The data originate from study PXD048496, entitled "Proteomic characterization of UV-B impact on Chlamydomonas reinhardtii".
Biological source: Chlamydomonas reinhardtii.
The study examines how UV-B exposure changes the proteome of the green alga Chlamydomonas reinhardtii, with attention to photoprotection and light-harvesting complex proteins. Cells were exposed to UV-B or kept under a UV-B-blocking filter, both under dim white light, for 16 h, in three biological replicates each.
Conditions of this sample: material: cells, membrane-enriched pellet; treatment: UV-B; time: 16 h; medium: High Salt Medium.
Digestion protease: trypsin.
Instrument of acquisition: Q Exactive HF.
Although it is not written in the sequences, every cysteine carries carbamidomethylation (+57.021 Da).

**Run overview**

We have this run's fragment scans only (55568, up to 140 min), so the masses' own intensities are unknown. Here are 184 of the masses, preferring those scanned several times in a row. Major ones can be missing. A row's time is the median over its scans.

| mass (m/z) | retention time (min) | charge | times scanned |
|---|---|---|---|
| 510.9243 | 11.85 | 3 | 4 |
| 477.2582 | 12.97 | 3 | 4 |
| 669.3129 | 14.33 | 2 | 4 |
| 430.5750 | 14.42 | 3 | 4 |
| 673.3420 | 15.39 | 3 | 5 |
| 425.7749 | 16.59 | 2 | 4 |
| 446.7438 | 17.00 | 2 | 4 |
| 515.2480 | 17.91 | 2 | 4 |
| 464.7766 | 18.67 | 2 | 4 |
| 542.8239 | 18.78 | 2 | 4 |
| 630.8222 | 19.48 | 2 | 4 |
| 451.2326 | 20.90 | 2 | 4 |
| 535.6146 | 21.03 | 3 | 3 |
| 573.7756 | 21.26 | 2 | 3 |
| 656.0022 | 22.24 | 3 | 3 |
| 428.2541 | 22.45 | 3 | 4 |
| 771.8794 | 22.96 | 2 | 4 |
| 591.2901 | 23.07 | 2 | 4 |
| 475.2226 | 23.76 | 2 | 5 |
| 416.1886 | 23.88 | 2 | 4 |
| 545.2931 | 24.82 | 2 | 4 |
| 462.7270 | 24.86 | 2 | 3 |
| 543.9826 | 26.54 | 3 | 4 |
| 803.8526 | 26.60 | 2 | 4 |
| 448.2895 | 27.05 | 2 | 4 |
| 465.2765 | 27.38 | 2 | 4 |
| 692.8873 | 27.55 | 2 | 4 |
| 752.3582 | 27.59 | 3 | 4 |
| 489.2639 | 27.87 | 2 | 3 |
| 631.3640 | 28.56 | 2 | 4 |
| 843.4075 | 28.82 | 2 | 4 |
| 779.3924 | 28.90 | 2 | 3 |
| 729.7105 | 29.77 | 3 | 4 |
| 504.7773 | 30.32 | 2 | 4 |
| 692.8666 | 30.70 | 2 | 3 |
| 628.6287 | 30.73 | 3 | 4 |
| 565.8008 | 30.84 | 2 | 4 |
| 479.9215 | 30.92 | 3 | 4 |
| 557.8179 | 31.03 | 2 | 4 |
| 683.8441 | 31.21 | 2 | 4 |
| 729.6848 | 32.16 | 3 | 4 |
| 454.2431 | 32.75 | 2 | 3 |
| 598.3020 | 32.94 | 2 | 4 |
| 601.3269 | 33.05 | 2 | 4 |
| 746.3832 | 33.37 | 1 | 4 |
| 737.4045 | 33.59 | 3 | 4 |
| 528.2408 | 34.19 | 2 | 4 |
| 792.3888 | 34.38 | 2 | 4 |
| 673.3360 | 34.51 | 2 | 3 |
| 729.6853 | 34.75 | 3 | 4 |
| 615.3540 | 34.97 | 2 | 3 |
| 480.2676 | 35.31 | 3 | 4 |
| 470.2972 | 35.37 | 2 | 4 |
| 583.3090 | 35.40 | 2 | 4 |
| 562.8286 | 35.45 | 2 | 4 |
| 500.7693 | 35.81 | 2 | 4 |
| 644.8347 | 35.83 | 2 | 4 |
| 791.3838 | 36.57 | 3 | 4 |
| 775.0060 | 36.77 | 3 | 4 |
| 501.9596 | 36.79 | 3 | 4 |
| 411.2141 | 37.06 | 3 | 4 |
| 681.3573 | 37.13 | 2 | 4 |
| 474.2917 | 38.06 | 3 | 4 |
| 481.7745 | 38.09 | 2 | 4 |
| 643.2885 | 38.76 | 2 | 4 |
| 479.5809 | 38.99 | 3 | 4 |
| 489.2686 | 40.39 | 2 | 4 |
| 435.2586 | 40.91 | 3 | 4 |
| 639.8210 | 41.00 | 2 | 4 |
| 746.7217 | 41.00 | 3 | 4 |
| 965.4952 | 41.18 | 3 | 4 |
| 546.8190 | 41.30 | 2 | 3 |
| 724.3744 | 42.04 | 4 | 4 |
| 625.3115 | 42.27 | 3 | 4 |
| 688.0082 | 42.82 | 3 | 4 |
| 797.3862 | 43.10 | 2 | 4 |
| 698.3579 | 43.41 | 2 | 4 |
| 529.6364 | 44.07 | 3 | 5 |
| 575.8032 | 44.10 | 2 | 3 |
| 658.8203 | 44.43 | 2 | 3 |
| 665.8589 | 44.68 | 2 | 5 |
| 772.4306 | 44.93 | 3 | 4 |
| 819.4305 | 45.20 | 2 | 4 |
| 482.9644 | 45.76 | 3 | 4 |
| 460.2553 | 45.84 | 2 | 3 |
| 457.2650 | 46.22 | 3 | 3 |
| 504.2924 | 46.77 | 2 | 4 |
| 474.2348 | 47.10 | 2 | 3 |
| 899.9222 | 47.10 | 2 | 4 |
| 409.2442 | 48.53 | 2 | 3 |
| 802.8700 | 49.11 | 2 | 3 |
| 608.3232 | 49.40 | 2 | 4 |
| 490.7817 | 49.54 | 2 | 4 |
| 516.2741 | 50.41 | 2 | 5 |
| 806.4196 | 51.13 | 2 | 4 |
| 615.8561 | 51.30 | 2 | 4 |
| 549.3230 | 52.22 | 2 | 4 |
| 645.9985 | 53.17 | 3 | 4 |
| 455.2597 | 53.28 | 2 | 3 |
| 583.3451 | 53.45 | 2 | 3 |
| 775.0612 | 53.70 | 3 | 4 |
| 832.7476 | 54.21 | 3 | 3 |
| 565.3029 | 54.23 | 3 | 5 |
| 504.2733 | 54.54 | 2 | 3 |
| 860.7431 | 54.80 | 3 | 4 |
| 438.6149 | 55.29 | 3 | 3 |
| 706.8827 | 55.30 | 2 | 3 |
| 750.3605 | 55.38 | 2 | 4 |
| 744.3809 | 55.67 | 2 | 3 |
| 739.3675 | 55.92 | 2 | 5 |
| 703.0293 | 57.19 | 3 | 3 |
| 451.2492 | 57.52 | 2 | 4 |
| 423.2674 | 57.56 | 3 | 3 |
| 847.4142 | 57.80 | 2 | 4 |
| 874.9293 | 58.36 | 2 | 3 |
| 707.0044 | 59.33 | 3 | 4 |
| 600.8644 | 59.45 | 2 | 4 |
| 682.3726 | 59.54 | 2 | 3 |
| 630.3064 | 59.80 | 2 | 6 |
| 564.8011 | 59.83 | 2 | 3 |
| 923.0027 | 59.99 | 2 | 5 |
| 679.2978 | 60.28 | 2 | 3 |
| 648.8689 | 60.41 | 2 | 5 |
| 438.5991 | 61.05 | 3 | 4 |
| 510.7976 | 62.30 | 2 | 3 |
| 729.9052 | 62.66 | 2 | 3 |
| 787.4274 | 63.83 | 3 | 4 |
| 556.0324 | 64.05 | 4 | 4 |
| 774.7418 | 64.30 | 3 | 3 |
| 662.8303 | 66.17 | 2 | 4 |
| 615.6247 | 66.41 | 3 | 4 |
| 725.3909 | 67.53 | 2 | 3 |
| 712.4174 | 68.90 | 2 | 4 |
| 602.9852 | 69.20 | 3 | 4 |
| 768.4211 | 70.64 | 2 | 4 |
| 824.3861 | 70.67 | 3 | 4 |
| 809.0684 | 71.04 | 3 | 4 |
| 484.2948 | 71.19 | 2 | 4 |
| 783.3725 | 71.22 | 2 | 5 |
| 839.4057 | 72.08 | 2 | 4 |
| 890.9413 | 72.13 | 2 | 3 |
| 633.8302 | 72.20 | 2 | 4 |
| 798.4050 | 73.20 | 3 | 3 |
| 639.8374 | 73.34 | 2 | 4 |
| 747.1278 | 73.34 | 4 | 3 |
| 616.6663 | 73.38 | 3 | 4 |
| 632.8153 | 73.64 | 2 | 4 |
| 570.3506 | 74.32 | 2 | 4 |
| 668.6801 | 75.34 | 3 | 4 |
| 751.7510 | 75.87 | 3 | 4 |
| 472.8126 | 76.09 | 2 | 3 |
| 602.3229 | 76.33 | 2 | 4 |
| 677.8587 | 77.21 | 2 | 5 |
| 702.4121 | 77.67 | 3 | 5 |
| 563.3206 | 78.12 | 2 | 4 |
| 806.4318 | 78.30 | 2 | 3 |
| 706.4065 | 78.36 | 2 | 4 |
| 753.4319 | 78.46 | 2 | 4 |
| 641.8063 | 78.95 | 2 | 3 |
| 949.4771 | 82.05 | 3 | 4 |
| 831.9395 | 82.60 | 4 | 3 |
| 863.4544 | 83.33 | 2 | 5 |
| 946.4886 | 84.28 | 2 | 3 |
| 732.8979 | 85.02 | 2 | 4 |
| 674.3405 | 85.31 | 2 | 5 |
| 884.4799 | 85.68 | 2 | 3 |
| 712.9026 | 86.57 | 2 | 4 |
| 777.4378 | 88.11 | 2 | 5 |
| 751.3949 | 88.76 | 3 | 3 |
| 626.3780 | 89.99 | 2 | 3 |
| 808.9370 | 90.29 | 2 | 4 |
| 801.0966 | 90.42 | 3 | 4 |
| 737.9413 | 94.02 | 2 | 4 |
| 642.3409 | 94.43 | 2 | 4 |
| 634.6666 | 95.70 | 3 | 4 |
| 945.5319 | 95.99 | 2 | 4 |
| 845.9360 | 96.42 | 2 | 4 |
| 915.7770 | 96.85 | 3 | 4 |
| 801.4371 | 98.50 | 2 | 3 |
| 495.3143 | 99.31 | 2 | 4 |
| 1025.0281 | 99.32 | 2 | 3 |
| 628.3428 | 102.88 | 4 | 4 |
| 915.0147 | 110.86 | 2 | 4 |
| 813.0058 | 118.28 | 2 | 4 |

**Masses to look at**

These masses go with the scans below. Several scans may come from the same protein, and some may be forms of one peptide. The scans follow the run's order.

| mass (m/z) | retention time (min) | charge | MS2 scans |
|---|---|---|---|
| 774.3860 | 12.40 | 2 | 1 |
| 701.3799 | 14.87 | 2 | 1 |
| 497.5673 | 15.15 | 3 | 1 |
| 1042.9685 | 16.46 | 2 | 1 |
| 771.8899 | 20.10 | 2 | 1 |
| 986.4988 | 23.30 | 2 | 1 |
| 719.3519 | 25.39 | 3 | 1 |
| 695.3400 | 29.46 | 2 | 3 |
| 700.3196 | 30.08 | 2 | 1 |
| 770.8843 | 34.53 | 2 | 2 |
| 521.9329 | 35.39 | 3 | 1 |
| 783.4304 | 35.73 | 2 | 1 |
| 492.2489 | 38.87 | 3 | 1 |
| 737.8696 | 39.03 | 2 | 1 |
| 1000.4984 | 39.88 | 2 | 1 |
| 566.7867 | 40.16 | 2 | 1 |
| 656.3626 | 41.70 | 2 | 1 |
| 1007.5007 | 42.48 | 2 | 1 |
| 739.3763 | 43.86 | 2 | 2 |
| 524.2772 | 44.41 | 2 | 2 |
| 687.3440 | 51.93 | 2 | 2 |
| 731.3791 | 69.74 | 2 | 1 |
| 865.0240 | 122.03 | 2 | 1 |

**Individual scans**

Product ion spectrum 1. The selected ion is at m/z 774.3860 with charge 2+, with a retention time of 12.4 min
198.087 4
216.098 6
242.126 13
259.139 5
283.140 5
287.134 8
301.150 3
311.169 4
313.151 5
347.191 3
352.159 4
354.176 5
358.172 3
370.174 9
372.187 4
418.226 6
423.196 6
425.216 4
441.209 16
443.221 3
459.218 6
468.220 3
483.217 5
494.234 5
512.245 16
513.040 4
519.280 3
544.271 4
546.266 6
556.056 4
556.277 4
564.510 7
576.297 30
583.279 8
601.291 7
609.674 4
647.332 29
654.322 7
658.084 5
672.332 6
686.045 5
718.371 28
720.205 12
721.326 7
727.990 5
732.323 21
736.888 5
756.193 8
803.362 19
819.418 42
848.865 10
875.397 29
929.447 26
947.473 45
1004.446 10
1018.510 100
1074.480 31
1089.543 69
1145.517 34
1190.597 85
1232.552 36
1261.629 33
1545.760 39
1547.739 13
Ranking:
#1 ASGAATAAQTAAGTAAEK | 99%
Marked peaks: b(3)-H2O = 198.09, b(3) = 216.10, a(4) = 259.14, int(AQT-H2O) = 283.14, b(4) = 287.13, int(AQT) = 301.15, y(3) = 347.19, b(5) = 358.17, int(TAAQ) = 372.19, y(4) = 418.23, b(6)-H2O = 441.21, b(6) = 459.22, b(7)-H2O = 512.25, y(5) = 519.28, y(6) = 576.30, b(8)-H2O = 583.28, b(8) = 601.29, y(7) = 647.33, y(8) = 718.37, y(9) = 819.42, y(10) = 947.47, y(11) = 1018.51, y(12) = 1089.54, y(13) = 1190.60, y(14) = 1261.63

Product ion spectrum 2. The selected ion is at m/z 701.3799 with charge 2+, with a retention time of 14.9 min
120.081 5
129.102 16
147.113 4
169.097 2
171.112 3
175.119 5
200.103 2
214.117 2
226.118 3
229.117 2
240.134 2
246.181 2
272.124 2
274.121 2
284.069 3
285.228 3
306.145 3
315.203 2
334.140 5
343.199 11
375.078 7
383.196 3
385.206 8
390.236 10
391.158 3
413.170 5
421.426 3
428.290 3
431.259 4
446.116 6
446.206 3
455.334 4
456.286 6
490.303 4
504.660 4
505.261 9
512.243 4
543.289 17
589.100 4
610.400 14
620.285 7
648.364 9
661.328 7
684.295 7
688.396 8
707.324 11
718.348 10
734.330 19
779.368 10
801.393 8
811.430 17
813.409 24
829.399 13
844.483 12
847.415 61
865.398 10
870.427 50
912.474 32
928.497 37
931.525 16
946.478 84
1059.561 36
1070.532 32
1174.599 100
Ranking:
#1 VKDIVLNDDGSVK | 99%
Marked peaks: y(1)-H2O = 129.10, y(1) = 147.11, int(DI) = 229.12, y(2) = 246.18, a(3) = 315.20, b(3) = 343.20, y(4) = 390.24, a(4) = 428.29, b(4) = 456.29, y(5) = 505.26, y(6) = 620.29, y(7) = 734.33, y(8)-H2O = 829.40, y(8) = 847.42, y(9) = 946.48, y(10) = 1059.56, y(11) = 1174.60

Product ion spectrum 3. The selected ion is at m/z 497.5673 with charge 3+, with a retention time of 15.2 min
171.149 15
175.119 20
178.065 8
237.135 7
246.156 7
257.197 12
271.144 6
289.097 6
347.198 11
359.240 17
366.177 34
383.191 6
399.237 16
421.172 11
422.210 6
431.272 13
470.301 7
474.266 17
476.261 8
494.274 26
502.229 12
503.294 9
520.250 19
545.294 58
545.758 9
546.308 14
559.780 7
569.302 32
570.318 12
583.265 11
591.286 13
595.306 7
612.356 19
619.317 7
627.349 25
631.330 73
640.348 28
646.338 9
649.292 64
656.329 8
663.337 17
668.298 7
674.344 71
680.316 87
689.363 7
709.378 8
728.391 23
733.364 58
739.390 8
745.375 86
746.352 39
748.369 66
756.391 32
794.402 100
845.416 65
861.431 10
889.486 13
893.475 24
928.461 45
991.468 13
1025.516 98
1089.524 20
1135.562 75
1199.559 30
Ranking:
#1 LCQPM(+15.99)VDHFTAR | 99%
Marked peaks: y(1) = 175.12, y(2) = 246.16, y(3) = 347.20, y(4)-H2O = 476.26, y(4) = 494.27, y(5) = 631.33, y(6) = 746.35, y(7) = 845.42, y(8)-CH4SO = 928.46, y(9)-CH4SO = 1025.52, y(9) = 1089.52, y(10)-H2O = 1199.56
Further peaks fit a co-eluting peptide: VHEPGEVAEADLAR, 3+, precursor 498.25. Ions: b(2) = 237.14, y(3) = 359.24, b(3) = 366.18, y(4) = 474.27, b(5) = 520.25, b(6) = 649.29, y(6) = 674.34

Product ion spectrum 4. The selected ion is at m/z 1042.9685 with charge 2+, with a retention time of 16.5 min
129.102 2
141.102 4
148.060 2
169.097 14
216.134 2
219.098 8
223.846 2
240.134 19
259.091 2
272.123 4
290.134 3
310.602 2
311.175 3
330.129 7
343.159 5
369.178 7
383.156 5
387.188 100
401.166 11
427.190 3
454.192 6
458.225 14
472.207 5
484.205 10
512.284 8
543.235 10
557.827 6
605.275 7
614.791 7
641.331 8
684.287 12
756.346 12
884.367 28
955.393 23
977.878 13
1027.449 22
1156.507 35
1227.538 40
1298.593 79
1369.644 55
Ranking:
#1 GSKPAAEDAEAEAAAEEAPAAE | 99%
Marked peaks: int(PA-CO) = 141.10, y(1) = 148.06, int(PA) = 169.10, int(SK) = 216.13, y(2) = 219.10, int(PAA) = 240.13, int(EE) = 259.09, y(3)-H2O = 272.12, y(3) = 290.13, int(EAE) = 330.13, int(AEAA) = 343.16, y(4)-H2O = 369.18, y(4) = 387.19, int(AEAE) = 401.17, y(5) = 458.23, int(PAAED) = 484.21, b(6) = 512.28, b(13)-H2O(2+) = 605.28, b(7) = 641.33, b(8) = 756.35, b(11) = 1027.45, b(12) = 1156.51, b(13) = 1227.54, b(14) = 1298.59, b(15) = 1369.64

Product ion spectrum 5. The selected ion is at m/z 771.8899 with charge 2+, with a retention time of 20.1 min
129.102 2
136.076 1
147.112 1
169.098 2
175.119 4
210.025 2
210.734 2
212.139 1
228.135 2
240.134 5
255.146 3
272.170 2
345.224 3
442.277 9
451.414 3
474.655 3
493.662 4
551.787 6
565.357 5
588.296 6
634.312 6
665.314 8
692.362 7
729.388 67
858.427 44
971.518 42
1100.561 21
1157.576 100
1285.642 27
Ranking:
#1 GTVQGELEGPTEAVR | 99%
Marked peaks: y(1) = 175.12, int(VQ) = 228.14, b(3)-H2O = 240.13, y(3) = 345.22, y(12)-H2O(2+) = 634.31, y(7) = 729.39, y(8) = 858.43, y(9) = 971.52, y(10) = 1100.56, y(11) = 1157.58, y(12) = 1285.64

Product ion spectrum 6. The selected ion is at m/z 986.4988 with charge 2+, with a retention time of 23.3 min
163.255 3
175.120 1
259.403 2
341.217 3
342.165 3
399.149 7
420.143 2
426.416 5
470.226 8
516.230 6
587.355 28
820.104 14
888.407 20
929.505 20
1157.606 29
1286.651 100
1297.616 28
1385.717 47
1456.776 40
Ranking:
#1 ADETVAVEEVAAAEPASGKK | 90%
Marked peaks: b(4)-H2O = 399.15, b(5) = 516.23, y(6) = 587.36, y(10) = 929.51, y(12) = 1157.61, y(13) = 1286.65, y(14) = 1385.72, y(15) = 1456.78

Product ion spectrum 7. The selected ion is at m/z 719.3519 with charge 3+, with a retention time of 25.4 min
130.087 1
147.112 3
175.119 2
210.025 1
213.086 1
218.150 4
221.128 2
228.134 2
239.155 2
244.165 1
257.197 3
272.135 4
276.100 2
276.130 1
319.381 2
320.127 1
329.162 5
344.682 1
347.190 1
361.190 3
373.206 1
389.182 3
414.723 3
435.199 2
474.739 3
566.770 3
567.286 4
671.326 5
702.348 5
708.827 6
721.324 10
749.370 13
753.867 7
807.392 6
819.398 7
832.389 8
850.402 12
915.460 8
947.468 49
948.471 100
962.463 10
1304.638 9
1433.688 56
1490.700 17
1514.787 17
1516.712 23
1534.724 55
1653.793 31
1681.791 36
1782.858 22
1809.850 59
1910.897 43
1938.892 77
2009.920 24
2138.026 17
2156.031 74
Ranking:
#1 RDYPRPAFETAETFQEAK | 99%
Marked peaks: y(1)-NH3 = 130.09, y(1) = 147.11, y(2) = 218.15, b(2) = 272.14, b(5)(2+) = 344.68, y(3) = 347.19, b(3) = 435.20, b(9)(2+) = 566.77, b(5)-NH3 = 671.33, b(12)-NH3(2+) = 708.83, b(14)-H2O(2+) = 832.39, b(11) = 1304.64, b(12) = 1433.69, b(13)-H2O = 1516.71, b(13) = 1534.72, a(14) = 1653.79, b(14) = 1681.79, b(15) = 1809.85, a(16) = 1910.90, b(16) = 1938.89, b(17) = 2009.92, prec = 2156.03

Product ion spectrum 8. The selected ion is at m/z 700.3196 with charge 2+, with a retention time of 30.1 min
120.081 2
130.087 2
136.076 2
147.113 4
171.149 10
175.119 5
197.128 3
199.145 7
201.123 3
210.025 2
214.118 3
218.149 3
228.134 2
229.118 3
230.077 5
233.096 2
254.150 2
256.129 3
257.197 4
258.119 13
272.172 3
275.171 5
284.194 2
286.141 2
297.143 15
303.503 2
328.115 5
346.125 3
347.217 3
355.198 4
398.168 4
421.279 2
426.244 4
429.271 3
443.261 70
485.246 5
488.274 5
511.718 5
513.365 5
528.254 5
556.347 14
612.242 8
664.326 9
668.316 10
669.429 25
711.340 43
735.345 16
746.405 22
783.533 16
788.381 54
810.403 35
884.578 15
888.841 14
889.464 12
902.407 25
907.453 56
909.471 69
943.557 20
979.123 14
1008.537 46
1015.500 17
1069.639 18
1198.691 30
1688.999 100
Ranking:
#1 EDTFPGEFTTGAK | 90%
Marked peaks: imm F = 120.08, y(1)-NH3 = 130.09, y(1) = 147.11, y(2)-NH3 = 201.12, y(2) = 218.15, y(3) = 275.17, b(3)-H2O = 328.12, b(3) = 346.13, y(8) = 810.40, y(9) = 907.45

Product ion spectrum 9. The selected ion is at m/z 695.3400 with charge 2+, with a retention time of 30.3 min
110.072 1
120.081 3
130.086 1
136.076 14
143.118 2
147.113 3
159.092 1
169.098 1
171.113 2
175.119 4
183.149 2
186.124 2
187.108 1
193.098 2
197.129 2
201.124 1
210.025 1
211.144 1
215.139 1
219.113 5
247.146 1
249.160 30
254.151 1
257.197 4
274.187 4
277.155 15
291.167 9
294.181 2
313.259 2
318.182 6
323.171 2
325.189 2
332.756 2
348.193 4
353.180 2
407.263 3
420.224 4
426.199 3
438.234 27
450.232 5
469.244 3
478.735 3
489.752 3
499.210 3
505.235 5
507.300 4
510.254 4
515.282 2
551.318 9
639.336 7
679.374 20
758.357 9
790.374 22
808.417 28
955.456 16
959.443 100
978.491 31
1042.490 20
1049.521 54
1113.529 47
Ranking:
#1 YLASM(+15.99)EGAIFSGK | 99%
Marked peaks: imm F = 120.08, y(1)-NH3 = 130.09, imm Y = 136.08, y(1) = 147.11, y(2)-H2O = 186.12, y(2)-NH3 = 187.11, a(2) = 249.16, b(2) = 277.16, y(3) = 291.17, b(3) = 348.19, y(4)-H2O = 420.22, y(4) = 438.23, y(5) = 551.32, y(7) = 679.37, y(8) = 808.42, y(9) = 955.46, y(10)-CH4SO = 978.49, y(10) = 1042.49, y(11)-CH4SO = 1049.52, y(11) = 1113.53

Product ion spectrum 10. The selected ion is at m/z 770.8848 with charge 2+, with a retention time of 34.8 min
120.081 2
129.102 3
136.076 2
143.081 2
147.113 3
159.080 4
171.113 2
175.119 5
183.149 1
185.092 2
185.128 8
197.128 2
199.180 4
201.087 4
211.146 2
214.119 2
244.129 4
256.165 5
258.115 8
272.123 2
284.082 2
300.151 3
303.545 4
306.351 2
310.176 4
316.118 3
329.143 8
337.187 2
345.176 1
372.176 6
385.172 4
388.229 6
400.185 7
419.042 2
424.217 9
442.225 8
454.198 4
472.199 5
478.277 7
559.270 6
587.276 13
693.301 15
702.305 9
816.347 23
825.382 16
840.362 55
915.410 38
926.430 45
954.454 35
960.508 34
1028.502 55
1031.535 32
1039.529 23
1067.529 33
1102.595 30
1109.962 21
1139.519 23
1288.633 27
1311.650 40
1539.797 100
Ranking:
#1 LAAEQIVNDYNYK | 99%
Marked peaks: y(1)-H2O = 129.10, imm Y = 136.08, y(1) = 147.11, b(2) = 185.13, b(3) = 256.17, int(AAE) = 272.12, y(2) = 310.18, int(AEQ) = 329.14, y(3) = 424.22, int(AEQI) = 442.23, y(4) = 587.28, y(5) = 702.31, y(6) = 816.35, y(7) = 915.41, y(8) = 1028.50, y(9)-NH3 = 1139.52

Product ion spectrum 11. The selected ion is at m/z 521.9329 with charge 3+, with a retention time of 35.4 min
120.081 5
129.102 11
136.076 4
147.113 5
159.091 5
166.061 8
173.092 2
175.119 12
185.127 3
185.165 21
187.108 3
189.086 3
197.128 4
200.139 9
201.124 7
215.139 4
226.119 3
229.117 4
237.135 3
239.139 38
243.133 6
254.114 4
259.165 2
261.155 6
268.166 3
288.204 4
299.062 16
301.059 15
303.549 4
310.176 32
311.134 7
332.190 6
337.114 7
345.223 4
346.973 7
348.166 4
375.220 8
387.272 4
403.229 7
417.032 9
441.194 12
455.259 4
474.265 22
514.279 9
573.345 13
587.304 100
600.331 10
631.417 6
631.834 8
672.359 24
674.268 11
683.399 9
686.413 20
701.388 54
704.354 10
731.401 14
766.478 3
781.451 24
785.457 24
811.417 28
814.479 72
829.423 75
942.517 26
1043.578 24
Ranking:
#1 ATEWM(+15.99)DKLVAAAGGK | 90%
Marked peaks: y(1)-H2O = 129.10, y(1) = 147.11, imm W = 159.09, b(2) = 173.09, y(2)-NH3 = 187.11, y(3) = 261.16, y(4) = 332.19, y(5) = 403.23, y(6) = 474.27, y(7) = 573.35, y(12)(2+) = 631.83, y(8) = 686.41
Further peaks fit a co-eluting peptide: VLELPDVEK, 2+, precursor 521.29. Ions: y(3) = 375.22, y(5) = 587.30, y(7) = 829.42, y(8) = 942.52

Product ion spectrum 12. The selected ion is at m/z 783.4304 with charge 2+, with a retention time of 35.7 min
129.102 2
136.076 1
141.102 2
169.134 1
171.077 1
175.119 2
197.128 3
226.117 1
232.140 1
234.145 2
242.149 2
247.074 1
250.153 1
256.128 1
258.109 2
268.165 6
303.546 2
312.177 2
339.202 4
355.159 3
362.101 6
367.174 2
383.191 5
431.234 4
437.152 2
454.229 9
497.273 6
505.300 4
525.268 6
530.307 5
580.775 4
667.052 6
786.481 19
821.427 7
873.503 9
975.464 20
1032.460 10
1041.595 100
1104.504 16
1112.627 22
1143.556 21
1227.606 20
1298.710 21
Ranking:
#1 APVADAPASPALSALSK | 99%
Marked peaks: y(1)-H2O = 129.10, a(2) = 141.10, int(PV-CO) = 169.13, int(PV) = 197.13, y(2) = 234.15, b(3)-H2O = 250.15, int(PAS) = 256.13, int(ADA) = 258.11, b(3) = 268.17, b(4) = 339.20, int(ADAP) = 355.16, int(PVAD) = 383.19, b(5) = 454.23, a(6) = 497.27, y(5) = 505.30, b(6) = 525.27, y(8) = 786.48, y(9) = 873.50, y(11) = 1041.60, y(12) = 1112.63, y(14) = 1298.71

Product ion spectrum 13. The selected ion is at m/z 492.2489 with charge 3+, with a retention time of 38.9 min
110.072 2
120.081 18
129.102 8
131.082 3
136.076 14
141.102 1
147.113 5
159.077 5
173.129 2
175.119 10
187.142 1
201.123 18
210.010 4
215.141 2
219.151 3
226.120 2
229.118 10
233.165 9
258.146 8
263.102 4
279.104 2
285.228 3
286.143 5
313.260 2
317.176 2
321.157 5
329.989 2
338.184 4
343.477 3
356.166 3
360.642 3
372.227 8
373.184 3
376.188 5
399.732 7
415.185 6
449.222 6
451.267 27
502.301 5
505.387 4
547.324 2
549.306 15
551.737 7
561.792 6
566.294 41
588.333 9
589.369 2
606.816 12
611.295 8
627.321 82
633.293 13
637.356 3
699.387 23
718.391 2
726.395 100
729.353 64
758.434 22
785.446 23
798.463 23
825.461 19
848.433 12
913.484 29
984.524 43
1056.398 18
Ranking:
#1 NFKDQIYDIYR | 99%
Marked peaks: imm F = 120.08, imm Y = 136.08, y(1) = 175.12, y(2)-NH3 = 321.16, y(2) = 338.18, b(3)-NH3 = 373.18, y(3) = 451.27, y(4) = 566.29, b(5) = 633.29, y(5) = 729.35
Further peaks fit a co-eluting peptide: LFDLADVANRNPK, 3+, precursor 491.60. Ions: y(1) = 147.11, b(3) = 376.19, y(6) = 699.39, y(7) = 798.46, y(8) = 913.48, y(9) = 984.52

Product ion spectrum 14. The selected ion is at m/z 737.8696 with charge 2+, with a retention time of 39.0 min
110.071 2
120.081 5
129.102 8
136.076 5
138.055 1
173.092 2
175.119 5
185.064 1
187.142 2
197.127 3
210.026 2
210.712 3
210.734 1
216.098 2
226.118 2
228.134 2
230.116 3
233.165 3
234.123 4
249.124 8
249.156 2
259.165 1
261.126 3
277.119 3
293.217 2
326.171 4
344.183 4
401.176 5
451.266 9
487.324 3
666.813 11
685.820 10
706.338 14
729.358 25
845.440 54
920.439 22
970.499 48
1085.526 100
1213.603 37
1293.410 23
Same neutral mass as scan 13, in a different charge state and at about the same time. Recurring here: that scan's y(1), y(3) and y(5).
Ranking:
#1 NFKDQIYDIYR | 99%
Marked peaks: imm F = 120.08, imm Y = 136.08, y(1) = 175.12, a(2) = 234.12, y(3) = 451.27, y(5) = 729.36, y(7) = 970.50, y(8) = 1085.53

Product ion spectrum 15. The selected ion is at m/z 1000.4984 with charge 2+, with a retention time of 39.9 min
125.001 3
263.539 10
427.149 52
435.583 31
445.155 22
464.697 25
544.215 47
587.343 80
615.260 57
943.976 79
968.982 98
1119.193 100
Ranking:
#1 (+27.99)-ADETVAVEEVAAAEPASGKK | 40%
#2 another sequence or form | 60%
Marked peaks: b(4)-H2O = 427.15, b(4) = 445.16, b(5) = 544.22, y(6) = 587.34, b(6) = 615.26

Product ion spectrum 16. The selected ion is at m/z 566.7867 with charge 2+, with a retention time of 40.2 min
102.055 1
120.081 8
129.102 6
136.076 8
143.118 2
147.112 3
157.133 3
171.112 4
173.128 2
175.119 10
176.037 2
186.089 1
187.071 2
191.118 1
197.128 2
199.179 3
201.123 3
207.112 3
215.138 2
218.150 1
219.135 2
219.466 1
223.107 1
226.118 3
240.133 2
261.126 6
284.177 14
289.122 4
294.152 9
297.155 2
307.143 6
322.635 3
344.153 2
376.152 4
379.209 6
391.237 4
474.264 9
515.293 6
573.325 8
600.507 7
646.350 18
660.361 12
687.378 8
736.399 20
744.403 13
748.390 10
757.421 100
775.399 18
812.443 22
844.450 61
Ranking:
#1 (+27.99)-M(+15.99)ISPSVLADR | 90%
Marked peaks: int(IS-CO) = 173.13, y(1) = 175.12, b(1) = 176.04, int(AD) = 187.07, int(IS) = 201.12, a(2) = 261.13, b(2) = 289.12, y(3)-NH3 = 344.15, b(3) = 376.15, y(7)(2+) = 379.21, y(4) = 474.26, y(5) = 573.33, y(6) = 660.36, y(7) = 757.42, y(8) = 844.45

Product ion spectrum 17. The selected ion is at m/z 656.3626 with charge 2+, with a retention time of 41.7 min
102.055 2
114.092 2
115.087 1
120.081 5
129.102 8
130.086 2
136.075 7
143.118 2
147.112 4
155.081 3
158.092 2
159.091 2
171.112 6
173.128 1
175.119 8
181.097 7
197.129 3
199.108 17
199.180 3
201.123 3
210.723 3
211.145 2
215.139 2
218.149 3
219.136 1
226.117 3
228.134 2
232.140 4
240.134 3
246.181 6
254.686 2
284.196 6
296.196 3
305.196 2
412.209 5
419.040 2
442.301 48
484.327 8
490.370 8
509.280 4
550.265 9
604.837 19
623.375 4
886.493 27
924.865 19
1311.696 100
Ranking: no peptide assigned

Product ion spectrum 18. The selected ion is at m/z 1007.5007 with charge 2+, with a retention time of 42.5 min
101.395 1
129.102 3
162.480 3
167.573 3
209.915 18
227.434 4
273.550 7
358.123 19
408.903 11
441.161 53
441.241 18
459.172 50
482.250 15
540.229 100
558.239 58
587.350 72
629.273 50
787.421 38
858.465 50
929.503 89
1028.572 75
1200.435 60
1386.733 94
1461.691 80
Compared with scan 6, this peptide measures about 42.00 Da heavier. Shared peaks include scan 6's y(6) and y(10). Moved by the same mass: that scan's b(5) to 558.24.
Ranking:
#1 (+42.01)-ADETVAVEEVAAAEPASGKK | 90%
Marked peaks: y(1)-H2O = 129.10, b(3) = 358.12, b(4)-H2O = 441.16, int(PASGK) = 441.24, b(4) = 459.17, b(5)-H2O = 540.23, b(5) = 558.24, y(6) = 587.35, b(6) = 629.27, y(8) = 787.42, y(9) = 858.47, y(10) = 929.50, y(11) = 1028.57

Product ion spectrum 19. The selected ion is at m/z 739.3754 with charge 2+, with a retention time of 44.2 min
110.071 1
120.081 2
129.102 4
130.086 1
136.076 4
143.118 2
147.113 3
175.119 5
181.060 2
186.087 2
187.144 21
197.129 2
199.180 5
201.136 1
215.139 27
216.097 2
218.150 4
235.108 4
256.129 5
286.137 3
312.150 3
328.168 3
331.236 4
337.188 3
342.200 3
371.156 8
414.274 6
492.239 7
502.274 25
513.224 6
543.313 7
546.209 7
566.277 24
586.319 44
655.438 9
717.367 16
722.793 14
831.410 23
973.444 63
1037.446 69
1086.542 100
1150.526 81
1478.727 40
Ranking:
#1 TLILDEADEM(+15.99)LAK | 99%
Marked peaks: y(1)-H2O = 129.10, y(1)-NH3 = 130.09, y(1) = 147.11, a(2) = 187.14, b(2)-H2O = 197.13, b(2) = 215.14, y(2) = 218.15, y(3) = 331.24, int(ILD) = 342.20, y(4)-CH4SO = 414.27, y(5)-CH4SO = 543.31, y(9)-CH4SO = 973.44, y(9) = 1037.45, y(10) = 1150.53

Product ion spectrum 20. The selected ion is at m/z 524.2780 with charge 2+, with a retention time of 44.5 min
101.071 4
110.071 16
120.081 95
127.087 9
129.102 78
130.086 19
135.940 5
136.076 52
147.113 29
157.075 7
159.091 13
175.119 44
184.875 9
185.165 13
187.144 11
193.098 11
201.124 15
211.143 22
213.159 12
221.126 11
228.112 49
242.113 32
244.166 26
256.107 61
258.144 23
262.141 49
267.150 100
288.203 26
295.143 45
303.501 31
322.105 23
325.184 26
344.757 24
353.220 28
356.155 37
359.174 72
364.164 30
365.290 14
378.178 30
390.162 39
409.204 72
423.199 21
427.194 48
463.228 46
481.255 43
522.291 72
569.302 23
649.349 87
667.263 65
Ranking:
#1 (+27.99)-VNNAVLFDK | 90%
Marked peaks: imm F = 120.08, y(1)-H2O = 129.10, y(1)-NH3 = 130.09, y(1) = 147.11, b(2) = 242.11, y(2) = 262.14, b(3) = 356.16, y(3) = 409.20, b(4) = 427.19, y(4) = 522.29

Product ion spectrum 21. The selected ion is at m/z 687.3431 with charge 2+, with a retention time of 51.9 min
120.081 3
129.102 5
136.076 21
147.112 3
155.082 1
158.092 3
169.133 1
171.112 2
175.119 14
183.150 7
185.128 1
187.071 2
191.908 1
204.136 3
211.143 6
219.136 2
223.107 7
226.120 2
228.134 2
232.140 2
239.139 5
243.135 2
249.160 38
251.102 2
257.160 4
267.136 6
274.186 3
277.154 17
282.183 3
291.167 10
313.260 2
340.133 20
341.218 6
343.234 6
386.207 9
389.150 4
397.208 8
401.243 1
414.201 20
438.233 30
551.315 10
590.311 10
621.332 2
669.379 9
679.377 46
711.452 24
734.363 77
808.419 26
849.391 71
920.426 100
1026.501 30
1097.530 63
Against scan 9, this peptide measures about 15.99 Da lighter. Recurring here: that scan's b(2), y(1), y(3), y(4), y(5), y(7) and y(8). Moved by the same mass: that scan's y(10) to 1026.50, y(11) to 1097.53.
Ranking:
#1 YLASMEGAIFSGK | 99%
Marked peaks: imm F = 120.08, y(1)-H2O = 129.10, imm Y = 136.08, y(1) = 147.11, y(2) = 204.14, a(2) = 249.16, b(2) = 277.15, y(3) = 291.17, int(MEGA) = 389.15, y(4) = 438.23, y(5) = 551.32, y(7) = 679.38, y(8) = 808.42, y(10) = 1026.50, y(11) = 1097.53

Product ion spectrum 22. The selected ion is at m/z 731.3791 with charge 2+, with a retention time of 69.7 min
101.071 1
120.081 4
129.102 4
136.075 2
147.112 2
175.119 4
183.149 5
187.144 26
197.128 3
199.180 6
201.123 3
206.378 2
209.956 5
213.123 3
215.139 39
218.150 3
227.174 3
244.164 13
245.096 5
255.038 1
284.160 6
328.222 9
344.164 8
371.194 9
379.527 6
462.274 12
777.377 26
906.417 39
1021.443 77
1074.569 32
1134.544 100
Compared with scan 19, the neutral mass is about 15.99 Da lighter. Recurring here: scan 19's b(2), y(1) and y(2). Moved by the same mass: scan 19's y(9) to 1021.44, y(10) to 1134.54.
Ranking:
#1 TLILDEADEMLAK | 99%
Marked peaks: y(1)-H2O = 129.10, y(1) = 147.11, a(2) = 187.14, b(2)-H2O = 197.13, int(LI-CO) = 199.18, y(2)-NH3 = 201.12, b(2) = 215.14, y(2) = 218.15, int(LI) = 227.17, b(3) = 328.22, y(4) = 462.27, y(7) = 777.38, y(8) = 906.42, y(9) = 1021.44, y(10) = 1134.54

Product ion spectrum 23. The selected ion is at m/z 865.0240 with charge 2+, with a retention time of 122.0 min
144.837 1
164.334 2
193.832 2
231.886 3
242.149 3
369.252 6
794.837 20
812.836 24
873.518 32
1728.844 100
Ranking:
#1 IQFAIGLLPAIIFGQK | 60%
#2 another sequence or form | 40%
Marked peaks: b(2) = 242.15, y(8) = 873.52

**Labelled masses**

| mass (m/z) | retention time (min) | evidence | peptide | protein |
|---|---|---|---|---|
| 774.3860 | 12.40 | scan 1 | ASGAATAAQTAAGTAAEK | SMP-LTD domain-containing protein (A0A2K3E7M7) |
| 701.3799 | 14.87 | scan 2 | VKDIVLNDDGSVK | PDS |
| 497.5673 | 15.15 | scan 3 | LCQPM(+15.99)VDHFTAR | PDS |
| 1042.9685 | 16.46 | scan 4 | GSKPAAEDAEAEAAAEEAPAAE | Chromatin target of PRMT1 protein C-terminal domain-containing protein (A8HTG7) |
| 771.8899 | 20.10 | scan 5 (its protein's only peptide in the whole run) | GTVQGELEGPTEAVR | acylphosphatase (A0A2K3D6U7) (rests on one peptide) |
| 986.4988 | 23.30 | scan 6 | ADETVAVEEVAAAEPASGKK | Uncharacterized protein (A8HRZ0) |
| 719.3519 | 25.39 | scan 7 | RDYPRPAFETAETFQEAK | PDS |
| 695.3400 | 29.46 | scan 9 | YLASM(+15.99)EGAIFSGK | PDS |
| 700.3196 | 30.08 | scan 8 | EDTFPGEFTTGAK | Serpin domain-containing protein (A0A2K3CV60) |
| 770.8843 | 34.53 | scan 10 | LAAEQIVNDYNYK | PDS |
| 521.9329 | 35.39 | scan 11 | ATEWM(+15.99)DKLVAAAGGK | Uncharacterized protein (A8JG73) |
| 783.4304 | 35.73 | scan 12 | APVADAPASPALSALSK | Serpin domain-containing protein (A0A2K3CV60) |
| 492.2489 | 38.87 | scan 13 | NFKDQIYDIYR | RNA helicase (A0A2K3DZM1) |
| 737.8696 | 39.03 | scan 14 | NFKDQIYDIYR | RNA helicase (A0A2K3DZM1) |
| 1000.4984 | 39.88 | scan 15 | (+27.99)-ADETVAVEEVAAAEPASGKK (only a guess) | Uncharacterized protein (A8HRZ0), if the peptide is right |
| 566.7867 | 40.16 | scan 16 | (+27.99)-M(+15.99)ISPSVLADR | 40S ribosomal protein S25 (A8IZ36) |
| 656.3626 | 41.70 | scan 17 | unlabelled | - |
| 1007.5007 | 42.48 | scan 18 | (+42.01)-ADETVAVEEVAAAEPASGKK | Uncharacterized protein (A8HRZ0) |
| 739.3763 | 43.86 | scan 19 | TLILDEADEM(+15.99)LAK | RNA helicase (A0A2K3DZM1) |
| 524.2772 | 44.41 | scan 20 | (+27.99)-VNNAVLFDK | 40S ribosomal protein S25 (A8IZ36) |
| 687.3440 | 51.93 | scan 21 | YLASMEGAIFSGK | PDS |
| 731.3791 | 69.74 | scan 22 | TLILDEADEMLAK | RNA helicase (A0A2K3DZM1) |
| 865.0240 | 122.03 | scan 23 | IQFAIGLLPAIIFGQK (uncertain) | PDS, if the peptide is right |

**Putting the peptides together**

- Scans 2, 3, 7, 9, 10 and 21: 5 peptides of Phytoene dehydrogenase (PDS, Q6J213). These scans cover residues 41-58, 289-300, 310-322 and 504-529 of its 564 residues. Scan 23 may belong here too.
- Scans 8 and 12: 2 peptides of Serpin domain-containing protein (CHLRE_16g679550v5, A0A2K3CV60). These scans cover residues 6-22 and 195-207 of its 332 residues.
- Scans 13, 14, 19 and 22: 2 peptides of RNA helicase (CHLRE_03g199647v5, A0A2K3DZM1). These scans cover residues 171-194 of its 399 residues.
- Scans 16 and 20: 2 peptides of 40S ribosomal protein S25 (CHLRE_08g382500v5, A8IZ36). These scans cover residues 36-44 and 59-68 of its 107 residues.